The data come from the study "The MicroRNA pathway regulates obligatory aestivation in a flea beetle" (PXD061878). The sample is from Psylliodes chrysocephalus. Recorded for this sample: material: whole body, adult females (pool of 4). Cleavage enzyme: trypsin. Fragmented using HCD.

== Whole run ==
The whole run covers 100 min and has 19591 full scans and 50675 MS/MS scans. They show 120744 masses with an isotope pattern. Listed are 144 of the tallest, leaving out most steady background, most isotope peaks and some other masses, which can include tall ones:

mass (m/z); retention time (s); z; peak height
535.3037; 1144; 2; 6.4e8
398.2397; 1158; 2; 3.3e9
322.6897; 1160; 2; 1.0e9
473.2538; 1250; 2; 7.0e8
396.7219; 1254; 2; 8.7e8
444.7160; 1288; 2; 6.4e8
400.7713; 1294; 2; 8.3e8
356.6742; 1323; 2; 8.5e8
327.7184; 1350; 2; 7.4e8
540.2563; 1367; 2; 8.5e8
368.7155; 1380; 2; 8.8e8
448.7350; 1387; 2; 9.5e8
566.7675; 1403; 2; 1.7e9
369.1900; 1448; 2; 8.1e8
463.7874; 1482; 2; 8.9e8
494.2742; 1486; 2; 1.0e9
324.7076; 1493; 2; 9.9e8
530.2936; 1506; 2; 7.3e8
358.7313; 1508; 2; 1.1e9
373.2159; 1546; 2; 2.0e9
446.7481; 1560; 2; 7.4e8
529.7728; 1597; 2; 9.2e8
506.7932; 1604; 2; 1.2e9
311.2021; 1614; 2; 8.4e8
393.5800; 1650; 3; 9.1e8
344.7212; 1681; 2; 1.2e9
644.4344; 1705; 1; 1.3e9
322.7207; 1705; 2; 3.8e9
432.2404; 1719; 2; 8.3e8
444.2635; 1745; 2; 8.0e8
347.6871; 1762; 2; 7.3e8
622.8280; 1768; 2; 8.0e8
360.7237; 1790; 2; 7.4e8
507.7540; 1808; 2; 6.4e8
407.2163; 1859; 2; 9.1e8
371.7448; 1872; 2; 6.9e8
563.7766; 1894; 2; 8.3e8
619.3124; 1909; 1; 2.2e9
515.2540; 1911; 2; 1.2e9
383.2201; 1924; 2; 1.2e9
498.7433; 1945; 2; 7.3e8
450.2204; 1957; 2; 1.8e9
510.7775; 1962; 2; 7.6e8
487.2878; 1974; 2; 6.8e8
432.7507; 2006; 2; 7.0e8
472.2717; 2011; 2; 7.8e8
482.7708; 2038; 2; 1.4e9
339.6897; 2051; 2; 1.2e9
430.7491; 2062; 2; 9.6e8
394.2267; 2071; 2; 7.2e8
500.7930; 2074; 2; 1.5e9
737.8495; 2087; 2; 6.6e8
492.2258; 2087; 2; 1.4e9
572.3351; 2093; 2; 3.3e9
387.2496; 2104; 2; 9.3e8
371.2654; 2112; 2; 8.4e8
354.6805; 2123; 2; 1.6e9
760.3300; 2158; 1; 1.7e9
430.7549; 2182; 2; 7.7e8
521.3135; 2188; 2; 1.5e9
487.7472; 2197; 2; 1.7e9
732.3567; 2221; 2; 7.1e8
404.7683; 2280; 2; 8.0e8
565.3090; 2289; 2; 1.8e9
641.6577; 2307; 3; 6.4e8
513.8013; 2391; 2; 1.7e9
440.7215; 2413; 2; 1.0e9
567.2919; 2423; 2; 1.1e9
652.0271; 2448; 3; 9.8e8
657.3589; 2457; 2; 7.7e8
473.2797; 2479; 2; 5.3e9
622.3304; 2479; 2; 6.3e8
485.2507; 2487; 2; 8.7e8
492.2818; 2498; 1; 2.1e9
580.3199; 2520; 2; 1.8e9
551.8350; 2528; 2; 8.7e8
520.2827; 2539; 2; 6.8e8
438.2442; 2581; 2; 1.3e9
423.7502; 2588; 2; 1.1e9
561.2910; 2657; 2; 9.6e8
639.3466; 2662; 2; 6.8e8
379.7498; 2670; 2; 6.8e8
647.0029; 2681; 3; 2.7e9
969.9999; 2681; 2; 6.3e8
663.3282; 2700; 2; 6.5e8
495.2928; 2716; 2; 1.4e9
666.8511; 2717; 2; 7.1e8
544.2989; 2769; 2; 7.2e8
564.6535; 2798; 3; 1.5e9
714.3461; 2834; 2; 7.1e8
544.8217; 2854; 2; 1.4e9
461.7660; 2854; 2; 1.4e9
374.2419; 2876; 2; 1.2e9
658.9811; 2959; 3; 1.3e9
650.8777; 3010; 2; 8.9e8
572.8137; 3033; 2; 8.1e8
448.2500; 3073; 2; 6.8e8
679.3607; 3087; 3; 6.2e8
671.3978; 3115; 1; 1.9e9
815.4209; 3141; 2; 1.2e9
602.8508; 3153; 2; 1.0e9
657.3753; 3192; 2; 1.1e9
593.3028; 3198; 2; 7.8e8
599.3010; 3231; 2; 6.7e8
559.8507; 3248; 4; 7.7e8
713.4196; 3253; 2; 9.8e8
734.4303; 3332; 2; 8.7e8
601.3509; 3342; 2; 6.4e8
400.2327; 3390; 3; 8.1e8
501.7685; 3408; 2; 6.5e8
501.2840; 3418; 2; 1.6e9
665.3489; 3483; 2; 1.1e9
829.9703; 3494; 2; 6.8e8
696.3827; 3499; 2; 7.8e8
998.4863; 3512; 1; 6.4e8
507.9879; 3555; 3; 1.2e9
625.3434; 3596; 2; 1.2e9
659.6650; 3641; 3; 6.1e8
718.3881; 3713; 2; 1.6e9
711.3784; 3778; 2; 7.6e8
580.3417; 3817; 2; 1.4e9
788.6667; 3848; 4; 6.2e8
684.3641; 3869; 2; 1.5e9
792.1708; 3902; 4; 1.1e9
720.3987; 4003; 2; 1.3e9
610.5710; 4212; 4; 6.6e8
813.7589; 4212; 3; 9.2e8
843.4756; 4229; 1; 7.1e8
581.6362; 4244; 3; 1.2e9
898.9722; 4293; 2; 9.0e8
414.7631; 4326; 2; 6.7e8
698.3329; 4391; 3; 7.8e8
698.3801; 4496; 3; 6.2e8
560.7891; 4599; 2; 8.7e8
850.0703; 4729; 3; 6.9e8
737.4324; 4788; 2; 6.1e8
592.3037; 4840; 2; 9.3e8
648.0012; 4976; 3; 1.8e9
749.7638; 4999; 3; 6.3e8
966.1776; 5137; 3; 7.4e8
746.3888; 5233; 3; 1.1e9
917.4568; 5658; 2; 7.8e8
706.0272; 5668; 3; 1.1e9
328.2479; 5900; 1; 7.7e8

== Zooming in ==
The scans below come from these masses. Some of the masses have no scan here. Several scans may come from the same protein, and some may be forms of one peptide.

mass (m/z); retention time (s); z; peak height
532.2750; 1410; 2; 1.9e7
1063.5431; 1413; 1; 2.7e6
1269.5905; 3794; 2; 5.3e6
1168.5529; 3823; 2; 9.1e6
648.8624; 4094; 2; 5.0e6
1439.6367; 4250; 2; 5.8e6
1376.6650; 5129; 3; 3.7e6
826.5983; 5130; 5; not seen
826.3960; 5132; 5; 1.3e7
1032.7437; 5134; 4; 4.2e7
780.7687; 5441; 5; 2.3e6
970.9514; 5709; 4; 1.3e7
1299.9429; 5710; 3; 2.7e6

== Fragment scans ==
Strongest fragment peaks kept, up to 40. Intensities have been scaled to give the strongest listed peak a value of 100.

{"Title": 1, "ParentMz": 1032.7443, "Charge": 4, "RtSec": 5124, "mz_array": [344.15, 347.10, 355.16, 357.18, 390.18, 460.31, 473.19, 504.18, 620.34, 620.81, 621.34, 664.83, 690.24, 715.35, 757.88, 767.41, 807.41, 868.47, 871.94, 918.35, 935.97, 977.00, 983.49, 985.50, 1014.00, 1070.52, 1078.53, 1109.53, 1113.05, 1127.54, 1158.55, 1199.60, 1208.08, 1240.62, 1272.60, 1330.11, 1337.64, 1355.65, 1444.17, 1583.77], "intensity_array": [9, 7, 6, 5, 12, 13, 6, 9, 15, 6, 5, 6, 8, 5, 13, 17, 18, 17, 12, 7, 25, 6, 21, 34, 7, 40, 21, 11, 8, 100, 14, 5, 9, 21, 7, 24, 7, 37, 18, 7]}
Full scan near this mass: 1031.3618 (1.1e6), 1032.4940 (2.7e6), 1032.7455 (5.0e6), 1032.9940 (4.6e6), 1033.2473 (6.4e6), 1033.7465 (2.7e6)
Putative peptide: TKC(cam)PDIENKIESVVEQVGEC(cam)VEDIDLGSDTFC(cam)SLIK picked at isotope +1
Conf.: secure, 99%
Source protein: Uncharacterized protein (PSYICH_LOCUS2365, A0A9P0CK82)
Peak identities:
- 460.31: y4+
- 620.34: y5+
- 767.41: y6+
- 868.47: y7+
- 983.49: y8+
- 1070.52: y9+
- 1127.54: y10+
- 1240.62: y11+
- 620.81: y11++
- 1355.65: y12+
- 1583.77: y14+
- 390.18: b3+
- 715.35: b6+
- 1199.60: b10+
- 664.83: b11++
- 757.88: b13++
- 807.41: b14++
- 871.94: b15++
- 935.97: b16++
- 985.50: b17++
- 1014.00: b18++
- 1078.53: b19++
- 1158.55: b20++
- 1208.08: b21++
- 1272.60: b22++
- 1330.11: b23++
- 1444.17: b25++
- 1109.53: y10-H2O+
- 1337.64: y12-H2O+
- 344.15: int. VED
- 347.10: int. GEC(cam)
- 357.18: int. IEN
- 473.19: int. EDID
- 504.18: int. C(cam)VED

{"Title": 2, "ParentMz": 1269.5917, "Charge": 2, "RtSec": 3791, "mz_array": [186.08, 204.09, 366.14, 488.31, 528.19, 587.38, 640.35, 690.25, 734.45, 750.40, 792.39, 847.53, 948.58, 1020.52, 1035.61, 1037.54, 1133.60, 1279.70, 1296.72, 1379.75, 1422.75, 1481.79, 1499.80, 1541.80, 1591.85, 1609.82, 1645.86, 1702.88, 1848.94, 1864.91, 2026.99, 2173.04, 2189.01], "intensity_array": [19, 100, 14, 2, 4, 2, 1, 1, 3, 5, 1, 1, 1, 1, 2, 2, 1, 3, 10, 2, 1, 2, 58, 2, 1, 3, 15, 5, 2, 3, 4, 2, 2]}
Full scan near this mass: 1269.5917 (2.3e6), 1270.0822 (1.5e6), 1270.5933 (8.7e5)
Putative peptide: FN(HexNAc3Hex3Fuc1)STLFVDIIK
Conf.: probable, 90%
Source protein: Uncharacterized protein (PSYICH_LOCUS2365, A0A9P0CK82)
Peak identities:
- 488.31: y4+
- 587.38: y5+
- 734.45: y6+
- 847.53: y7+
- 948.58: y8+
- 1035.61: y9+
- 1037.54: b9+
- 792.39: b7-NH3+
- 1133.60: b10-NH3+
- 186.08: HexNAc-H2O oxonium
- 204.09: HexNAc oxonium
- 366.14: HexHexNAc oxonium
- 528.19: Hex2HexNAc oxonium
- 750.40: Y1++
- 1296.72: Y0+
- 1499.80: Y1+
- 1645.86: Y1+Fuc+
- 1702.88: Y2+
- 1848.94: Y2+Fuc+
- 1864.91: Y3+
- 2026.99: Y4+
- 2189.01: Y5+

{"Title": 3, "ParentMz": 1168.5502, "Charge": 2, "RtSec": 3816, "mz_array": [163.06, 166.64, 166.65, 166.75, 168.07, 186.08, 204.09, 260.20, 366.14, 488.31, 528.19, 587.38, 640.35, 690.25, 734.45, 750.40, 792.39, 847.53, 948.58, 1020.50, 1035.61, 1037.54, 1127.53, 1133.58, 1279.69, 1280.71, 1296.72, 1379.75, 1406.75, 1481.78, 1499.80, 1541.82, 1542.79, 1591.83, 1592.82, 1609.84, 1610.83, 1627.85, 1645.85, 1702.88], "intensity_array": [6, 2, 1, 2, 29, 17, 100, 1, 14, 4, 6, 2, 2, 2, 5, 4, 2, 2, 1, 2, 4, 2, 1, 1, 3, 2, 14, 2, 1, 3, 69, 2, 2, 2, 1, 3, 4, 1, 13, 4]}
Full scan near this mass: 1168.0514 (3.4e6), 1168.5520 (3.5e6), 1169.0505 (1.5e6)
Putative peptide: FN(HexNAc2Hex3Fuc1)STLFVDIIK picked at isotope +1
Conf.: probable, 90%
Source protein: Uncharacterized protein (PSYICH_LOCUS2365, A0A9P0CK82)
Peak identities:
- 260.20: y2+
- 488.31: y4+
- 587.38: y5+
- 734.45: y6+
- 847.53: y7+
- 948.58: y8+
- 1035.61: y9+
- 1037.54: b9+
- 792.39: b7-NH3+
- 1020.50: b9-NH3+
- 1133.58: b10-NH3+
- 168.07: HexNAc-2H2O oxonium
- 186.08: HexNAc-H2O oxonium
- 204.09: HexNAc oxonium
- 366.14: HexHexNAc oxonium
- 528.19: Hex2HexNAc oxonium
- 750.40: Y1++
- 1296.72: Y0+
- 1499.80: Y1+
- 1645.85: Y1+Fuc+
- 1702.88: Y2+

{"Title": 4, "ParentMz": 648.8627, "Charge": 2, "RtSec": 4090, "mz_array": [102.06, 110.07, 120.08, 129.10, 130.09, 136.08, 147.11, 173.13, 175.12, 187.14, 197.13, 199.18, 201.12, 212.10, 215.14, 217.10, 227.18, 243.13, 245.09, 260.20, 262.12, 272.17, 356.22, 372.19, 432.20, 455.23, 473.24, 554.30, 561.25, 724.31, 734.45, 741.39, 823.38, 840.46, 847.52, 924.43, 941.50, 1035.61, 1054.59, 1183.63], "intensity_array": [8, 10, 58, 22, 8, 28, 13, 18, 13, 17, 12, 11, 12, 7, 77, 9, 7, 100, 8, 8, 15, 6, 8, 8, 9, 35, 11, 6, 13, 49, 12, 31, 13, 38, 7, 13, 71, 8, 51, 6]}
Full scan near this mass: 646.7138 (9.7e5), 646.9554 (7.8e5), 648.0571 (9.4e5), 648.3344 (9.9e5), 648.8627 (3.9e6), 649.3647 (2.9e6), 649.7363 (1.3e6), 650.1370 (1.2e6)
Putative peptide: FNSTLFVDIIK
Conf.: secure, 99%
Source protein: Uncharacterized protein (PSYICH_LOCUS2365, A0A9P0CK82)
Peak identities:
- 147.11: y1+
- 260.20: y2+
- 734.45: y6+
- 847.52: y7+
- 1035.61: y9+
- 262.12: b2+
- 129.10: y1-H2O+
- 130.09: y1-NH3+
- 245.09: b2-NH3+
- 120.08: imm(F)

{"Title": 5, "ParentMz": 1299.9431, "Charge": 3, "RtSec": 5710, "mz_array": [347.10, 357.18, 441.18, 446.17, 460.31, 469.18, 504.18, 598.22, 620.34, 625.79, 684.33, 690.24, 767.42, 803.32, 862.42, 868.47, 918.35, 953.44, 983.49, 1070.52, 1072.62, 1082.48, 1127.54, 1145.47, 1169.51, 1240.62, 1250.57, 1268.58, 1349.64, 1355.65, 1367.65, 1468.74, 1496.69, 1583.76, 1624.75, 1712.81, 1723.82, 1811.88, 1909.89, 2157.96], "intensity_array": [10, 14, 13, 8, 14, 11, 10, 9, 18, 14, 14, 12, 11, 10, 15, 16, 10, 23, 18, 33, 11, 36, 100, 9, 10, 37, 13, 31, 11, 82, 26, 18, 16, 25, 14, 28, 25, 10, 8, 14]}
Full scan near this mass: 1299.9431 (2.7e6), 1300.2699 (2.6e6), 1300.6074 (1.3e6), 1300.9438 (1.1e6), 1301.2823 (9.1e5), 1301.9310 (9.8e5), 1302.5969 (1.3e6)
Putative peptide: C(cam)PDIENKIESVVEQVGEC(cam)VEDIDLGSDTFC(cam)SLIK
Conf.: probable, 90%
Source protein: Uncharacterized protein (PSYICH_LOCUS2365, A0A9P0CK82)
Peak identities:
- 460.31: y4+
- 620.34: y5+
- 767.42: y6+
- 868.47: y7+
- 983.49: y8+
- 1070.52: y9+
- 1127.54: y10+
- 1240.62: y11+
- 1355.65: y12+
- 1468.74: y13+
- 1583.76: y14+
- 1712.81: y15+
- 1811.88: y16+
- 2157.96: y19+
- 953.44: b8-NH3+
- 1082.48: b9-NH3+
- 1169.51: b10-NH3+
- 1268.58: b11-NH3+
- 1367.65: b12-NH3+
- 684.33: b12-NH3++
- 1496.69: b13-NH3+
- 1624.75: b14-NH3+
- 1723.82: b15-NH3+
- 862.42: b15-NH3++
- 1909.89: b17-NH3+
- 347.10: int. GEC(cam)
- 357.18: int. IEN
- 446.17: int. VGEC(cam)
- 504.18: int. C(cam)VED

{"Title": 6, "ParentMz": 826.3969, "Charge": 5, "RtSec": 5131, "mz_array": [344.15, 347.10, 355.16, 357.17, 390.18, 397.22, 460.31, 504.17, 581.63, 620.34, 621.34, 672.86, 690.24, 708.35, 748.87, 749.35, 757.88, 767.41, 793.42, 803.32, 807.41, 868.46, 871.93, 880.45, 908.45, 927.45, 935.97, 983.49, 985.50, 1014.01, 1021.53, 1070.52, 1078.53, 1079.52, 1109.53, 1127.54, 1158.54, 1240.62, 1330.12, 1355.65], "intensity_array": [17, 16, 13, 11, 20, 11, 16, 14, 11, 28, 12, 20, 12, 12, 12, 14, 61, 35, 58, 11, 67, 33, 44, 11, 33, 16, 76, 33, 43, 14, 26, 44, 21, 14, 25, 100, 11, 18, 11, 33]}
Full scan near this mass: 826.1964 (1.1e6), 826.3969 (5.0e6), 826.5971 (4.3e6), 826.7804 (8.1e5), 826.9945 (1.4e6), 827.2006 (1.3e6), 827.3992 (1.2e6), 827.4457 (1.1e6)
Putative peptide: TKC(cam)PDIENKIESVVEQVGEC(cam)VEDIDLGSDTFC(cam)SLIK picked at isotope +1
Conf.: secure, 99%
Source protein: Uncharacterized protein (PSYICH_LOCUS2365, A0A9P0CK82)
Peak identities:
- 460.31: y4+
- 620.34: y5+
- 767.41: y6+
- 868.46: y7+
- 983.49: y8+
- 1070.52: y9+
- 1127.54: y10+
- 1240.62: y11+
- 1355.65: y12+
- 390.18: b3+
- 708.35: b12++
- 757.88: b13++
- 807.41: b14++
- 871.93: b15++
- 581.63: b15+++
- 935.97: b16++
- 985.50: b17++
- 1014.01: b18++
- 1078.53: b19++
- 1158.54: b20++
- 1330.12: b23++
- 1109.53: y10-H2O+
- 748.87: b13-H2O++
- 927.45: b16-NH3++
- 344.15: int. VED
- 347.10: int. GEC(cam)
- 357.17: int. IEN
- 504.17: int. C(cam)VED

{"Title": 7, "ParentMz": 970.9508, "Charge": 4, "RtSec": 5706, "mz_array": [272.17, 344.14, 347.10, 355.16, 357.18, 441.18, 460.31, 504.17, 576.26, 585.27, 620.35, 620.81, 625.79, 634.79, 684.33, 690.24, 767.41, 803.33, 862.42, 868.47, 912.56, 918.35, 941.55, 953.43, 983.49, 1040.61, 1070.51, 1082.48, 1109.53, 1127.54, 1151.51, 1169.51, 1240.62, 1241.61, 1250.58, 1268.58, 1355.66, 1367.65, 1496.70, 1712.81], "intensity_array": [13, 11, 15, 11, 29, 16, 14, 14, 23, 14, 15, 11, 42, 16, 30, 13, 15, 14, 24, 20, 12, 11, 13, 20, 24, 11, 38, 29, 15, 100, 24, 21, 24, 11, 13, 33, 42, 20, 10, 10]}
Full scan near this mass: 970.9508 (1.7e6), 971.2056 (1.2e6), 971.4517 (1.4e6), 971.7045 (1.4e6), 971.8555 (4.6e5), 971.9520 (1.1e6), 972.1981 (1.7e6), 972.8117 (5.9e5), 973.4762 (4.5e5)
Against scan 5, the neutral mass is about 17.03 Da lighter. The peaks in common include scan 5's y6+, y7+, y8+, y9+, y10+, y11+, y12+ and y15+.
Putative peptide: C(pyrocam)PDIENKIESVVEQVGEC(cam)VEDIDLGSDTFC(cam)SLIK
Conf.: favoured, 65%
Source protein: Uncharacterized protein (PSYICH_LOCUS2365, A0A9P0CK82), if the peptide is right
Peak identities:
- 460.31: y4+
- 620.35: y5+
- 767.41: y6+
- 868.47: y7+
- 983.49: y8+
- 1070.51: y9+
- 1127.54: y10+
- 1240.62: y11+
- 620.81: y11++
- 1355.66: y12+
- 1712.81: y15+
- 953.43: b8+
- 1082.48: b9+
- 1169.51: b10+
- 585.27: b10++
- 1268.58: b11+
- 634.79: b11++
- 1367.65: b12+
- 684.33: b12++
- 1496.70: b13+
- 862.42: b15++
- 1109.53: y10-H2O+
- 1151.51: b10-H2O+
- 576.26: b10-H2O++
- 1250.58: b11-H2O+
- 625.79: b11-H2O++
- 344.14: int. VED
- 347.10: int. GEC(cam)
- 357.18: int. IEN
- 504.17: int. C(cam)VED

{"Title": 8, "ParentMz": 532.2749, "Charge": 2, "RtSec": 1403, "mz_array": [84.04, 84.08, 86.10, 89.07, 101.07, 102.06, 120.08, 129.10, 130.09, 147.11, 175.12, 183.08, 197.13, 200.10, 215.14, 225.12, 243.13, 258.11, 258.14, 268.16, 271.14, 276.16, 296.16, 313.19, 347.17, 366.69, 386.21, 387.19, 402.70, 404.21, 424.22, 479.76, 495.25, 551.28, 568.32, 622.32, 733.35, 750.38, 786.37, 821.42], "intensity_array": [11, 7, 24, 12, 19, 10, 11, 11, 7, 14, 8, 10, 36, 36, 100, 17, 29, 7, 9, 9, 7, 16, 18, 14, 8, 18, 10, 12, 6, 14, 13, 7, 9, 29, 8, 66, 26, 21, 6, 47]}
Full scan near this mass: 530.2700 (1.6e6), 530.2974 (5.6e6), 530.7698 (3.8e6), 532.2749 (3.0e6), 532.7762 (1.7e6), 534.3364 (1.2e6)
Putative peptide: ELAQAFQEK
Conf.: secure, 99%
Source protein: Uncharacterized protein (PSYICH_LOCUS2365, A0A9P0CK82)
Peak identities:
- 147.11: y1+
- 276.16: y2+
- 404.21: y3+
- 551.28: y4+
- 622.32: y5+
- 750.38: y6+
- 821.42: y7+
- 243.13: b2+
- 129.10: y1-H2O+
- 130.09: y1-NH3+
- 258.14: y2-H2O+
- 386.21: y3-H2O+
- 387.19: y3-NH3+
- 733.35: y6-NH3+
- 366.69: y6-H2O++
- 402.70: y7-NH3++
- 225.12: b2-H2O+
- 296.16: b3-H2O+
- 424.22: b4-H2O+
- 495.25: b5-H2O+
- 102.06: a1+
- 215.14: a2+
- 200.10: int. AQ
- 258.11: int. QE
- 271.14: int. AQA
- 313.19: int. LAQ
- 347.17: int. QAF
- 84.04: imm(E-H2O)
- 84.08: imm(K-NH3)
- 86.10: imm(L/I)
- 101.07: imm(Q)
- 120.08: imm(F)

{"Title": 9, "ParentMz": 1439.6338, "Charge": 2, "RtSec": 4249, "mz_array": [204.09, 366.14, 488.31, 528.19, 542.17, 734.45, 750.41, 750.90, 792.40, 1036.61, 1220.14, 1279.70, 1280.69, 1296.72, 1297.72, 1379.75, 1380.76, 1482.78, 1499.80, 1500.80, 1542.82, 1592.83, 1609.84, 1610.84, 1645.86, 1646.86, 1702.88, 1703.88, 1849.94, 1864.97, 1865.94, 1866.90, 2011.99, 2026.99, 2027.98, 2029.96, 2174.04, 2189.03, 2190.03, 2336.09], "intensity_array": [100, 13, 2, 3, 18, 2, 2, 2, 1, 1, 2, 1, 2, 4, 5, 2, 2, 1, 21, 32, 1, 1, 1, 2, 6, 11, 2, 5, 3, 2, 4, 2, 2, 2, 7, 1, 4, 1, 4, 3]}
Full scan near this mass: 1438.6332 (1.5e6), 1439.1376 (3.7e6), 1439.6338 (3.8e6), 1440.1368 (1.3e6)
Putative peptide: FNSTLFVDIIK plus an N-glycan near 1582 Da; its composition is open
Conf.: probable, 90%
Source protein: Uncharacterized protein (PSYICH_LOCUS2365, A0A9P0CK82)
Peak identities:
- 488.31: y4+
- 734.45: y6+
- 792.40: b7-NH3+
- 204.09: HexNAc oxonium
- 366.14: HexHexNAc oxonium
- 528.19: Hex2HexNAc oxonium
- 750.41: Y1++
- 1296.72: Y0+
- 1499.80: Y1+
- 1702.88: Y2+
- 2026.99: Y4+
- 2189.03: Y5+
- 750.90: Y1++ 13C
- 1297.72: Y0+ 13C
- 1500.80: Y1+ 13C

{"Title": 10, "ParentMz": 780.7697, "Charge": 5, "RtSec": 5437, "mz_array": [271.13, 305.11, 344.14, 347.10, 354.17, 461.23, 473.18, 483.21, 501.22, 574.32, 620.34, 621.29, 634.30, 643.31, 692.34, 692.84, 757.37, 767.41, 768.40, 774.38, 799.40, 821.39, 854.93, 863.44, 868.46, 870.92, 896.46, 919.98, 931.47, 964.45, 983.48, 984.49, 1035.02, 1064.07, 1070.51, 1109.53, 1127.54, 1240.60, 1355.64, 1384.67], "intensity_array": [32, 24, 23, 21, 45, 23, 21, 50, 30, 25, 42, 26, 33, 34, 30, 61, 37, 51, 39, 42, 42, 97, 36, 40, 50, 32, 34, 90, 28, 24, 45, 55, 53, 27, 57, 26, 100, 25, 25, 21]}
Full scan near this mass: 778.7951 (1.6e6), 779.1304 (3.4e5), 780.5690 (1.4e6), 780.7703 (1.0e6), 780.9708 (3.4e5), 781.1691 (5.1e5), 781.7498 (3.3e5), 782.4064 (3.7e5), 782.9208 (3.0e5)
Putative peptide: C(cam)PDIENKIESVVEQVGEC(cam)VEDIDLGSDTFC(cam)SLIK picked at isotope +2
Conf.: probable, 90%
Source protein: Uncharacterized protein (PSYICH_LOCUS2365, A0A9P0CK82)
Peak identities:
- 620.34: y5+
- 767.41: y6+
- 868.46: y7+
- 983.48: y8+
- 1070.51: y9+
- 1127.54: y10+
- 1240.60: y11+
- 1355.64: y12+
- 643.31: b11++
- 1384.67: b12+
- 692.84: b12++
- 757.37: b13++
- 821.39: b14++
- 870.92: b15++
- 1109.53: y10-H2O+
- 634.30: b11-H2O++
- 344.14: int. VED
- 347.10: int. GEC(cam)
- 473.18: int. EDID

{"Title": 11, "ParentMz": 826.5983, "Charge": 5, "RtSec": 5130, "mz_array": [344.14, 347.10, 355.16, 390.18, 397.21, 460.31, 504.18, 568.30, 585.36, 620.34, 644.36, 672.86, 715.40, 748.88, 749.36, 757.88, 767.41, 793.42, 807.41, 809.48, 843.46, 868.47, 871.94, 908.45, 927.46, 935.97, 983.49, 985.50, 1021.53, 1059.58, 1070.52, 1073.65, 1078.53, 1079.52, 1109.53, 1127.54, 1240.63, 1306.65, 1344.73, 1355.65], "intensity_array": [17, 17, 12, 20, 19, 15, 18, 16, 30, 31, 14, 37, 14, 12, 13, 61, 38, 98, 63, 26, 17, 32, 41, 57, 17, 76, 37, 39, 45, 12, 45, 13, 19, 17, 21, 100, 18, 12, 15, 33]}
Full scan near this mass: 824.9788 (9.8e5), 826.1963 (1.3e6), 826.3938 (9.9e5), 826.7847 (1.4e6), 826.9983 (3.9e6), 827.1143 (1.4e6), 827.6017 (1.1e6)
Putative peptide: TKC(cam)PDIENKIESVVEQVGEC(cam)VEDIDLGSDTFC(cam)SLIK picked at isotope +2
Conf.: probable, 90%
Source protein: Uncharacterized protein (PSYICH_LOCUS2365, A0A9P0CK82)
Peak identities:
- 460.31: y4+
- 620.34: y5+
- 767.41: y6+
- 868.47: y7+
- 983.49: y8+
- 1070.52: y9+
- 1127.54: y10+
- 1240.63: y11+
- 1355.65: y12+
- 390.18: b3+
- 757.88: b13++
- 807.41: b14++
- 871.94: b15++
- 935.97: b16++
- 985.50: b17++
- 1078.53: b19++
- 1109.53: y10-H2O+
- 748.88: b13-H2O++
- 749.36: b13-NH3++
- 927.46: b16-NH3++
- 344.14: int. VED
- 347.10: int. GEC(cam)
- 504.18: int. C(cam)VED

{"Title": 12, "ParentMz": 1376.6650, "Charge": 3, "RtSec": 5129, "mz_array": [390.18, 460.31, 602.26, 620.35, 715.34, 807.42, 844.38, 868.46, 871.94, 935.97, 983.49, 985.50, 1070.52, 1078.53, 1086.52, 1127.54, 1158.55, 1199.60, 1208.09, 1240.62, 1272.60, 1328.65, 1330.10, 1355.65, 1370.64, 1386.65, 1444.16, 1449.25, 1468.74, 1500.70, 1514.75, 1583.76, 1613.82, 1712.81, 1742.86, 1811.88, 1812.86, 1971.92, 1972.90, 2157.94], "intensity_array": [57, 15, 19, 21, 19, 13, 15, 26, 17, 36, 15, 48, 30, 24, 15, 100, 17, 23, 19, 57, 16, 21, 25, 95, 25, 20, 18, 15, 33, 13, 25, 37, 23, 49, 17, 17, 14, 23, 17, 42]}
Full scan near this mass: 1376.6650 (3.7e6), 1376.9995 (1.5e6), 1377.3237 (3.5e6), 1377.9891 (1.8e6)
Putative peptide: TKC(cam)PDIENKIESVVEQVGEC(cam)VEDIDLGSDTFC(cam)SLIK picked at isotope +1
Conf.: probable, 90%
Source protein: Uncharacterized protein (PSYICH_LOCUS2365, A0A9P0CK82)
Peak identities:
- 460.31: y4+
- 620.35: y5+
- 868.46: y7+
- 983.49: y8+
- 1070.52: y9+
- 1127.54: y10+
- 1240.62: y11+
- 1355.65: y12+
- 1468.74: y13+
- 1583.76: y14+
- 1712.81: y15+
- 1811.88: y16+
- 1971.92: y17+
- 390.18: b3+
- 602.26: b5+
- 715.34: b6+
- 844.38: b7+
- 1086.52: b9+
- 1199.60: b10+
- 1328.65: b11+
- 1514.75: b13+
- 1613.82: b14+
- 807.42: b14++
- 1742.86: b15+
- 871.94: b15++
- 935.97: b16++
- 985.50: b17++
- 1078.53: b19++
- 1158.55: b20++
- 1208.09: b21++
- 1272.60: b22++
- 1330.10: b23++
- 1386.65: b24++
- 1444.16: b25++
- 1500.70: b26++
- 1370.64: p-NH3+++

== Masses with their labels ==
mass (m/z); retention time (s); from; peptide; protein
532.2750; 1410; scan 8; ELAQAFQEK; Uncharacterized protein (A0A9P0CK82)
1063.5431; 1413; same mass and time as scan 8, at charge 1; ELAQAFQEK; Uncharacterized protein (A0A9P0CK82)
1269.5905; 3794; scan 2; FN(HexNAc3Hex3Fuc1)STLFVDIIK; Uncharacterized protein (A0A9P0CK82)
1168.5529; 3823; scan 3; FN(HexNAc2Hex3Fuc1)STLFVDIIK picked at isotope +1; Uncharacterized protein (A0A9P0CK82)
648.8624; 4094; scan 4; FNSTLFVDIIK; Uncharacterized protein (A0A9P0CK82)
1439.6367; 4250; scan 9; FNSTLFVDIIK, glycosylated (about 1582 Da of glycan, composition uncertain); Uncharacterized protein (A0A9P0CK82)
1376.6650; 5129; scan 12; TKC(cam)PDIENKIESVVEQVGEC(cam)VEDIDLGSDTFC(cam)SLIK picked at isotope +1; Uncharacterized protein (A0A9P0CK82)
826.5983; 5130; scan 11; TKC(cam)PDIENKIESVVEQVGEC(cam)VEDIDLGSDTFC(cam)SLIK picked at isotope +2; Uncharacterized protein (A0A9P0CK82)
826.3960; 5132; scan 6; TKC(cam)PDIENKIESVVEQVGEC(cam)VEDIDLGSDTFC(cam)SLIK picked at isotope +1; Uncharacterized protein (A0A9P0CK82)
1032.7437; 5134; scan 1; TKC(cam)PDIENKIESVVEQVGEC(cam)VEDIDLGSDTFC(cam)SLIK picked at isotope +1; Uncharacterized protein (A0A9P0CK82)
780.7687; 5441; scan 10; C(cam)PDIENKIESVVEQVGEC(cam)VEDIDLGSDTFC(cam)SLIK picked at isotope +2; Uncharacterized protein (A0A9P0CK82)
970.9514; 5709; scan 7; C(pyrocam)PDIENKIESVVEQVGEC(cam)VEDIDLGSDTFC(cam)SLIK (uncertain); Uncharacterized protein (A0A9P0CK82), if the peptide is right
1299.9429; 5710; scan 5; C(cam)PDIENKIESVVEQVGEC(cam)VEDIDLGSDTFC(cam)SLIK; Uncharacterized protein (A0A9P0CK82)

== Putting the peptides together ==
- Scans 1, 2, 3, 4, 5, 6, 8, 9, 10, 11 and 12: 4 peptides of Uncharacterized protein (PSYICH_LOCUS2365, A0A9P0CK82). These scans cover residues 34-53 and 60-95 of its 231 residues. Scan 7 may belong here too.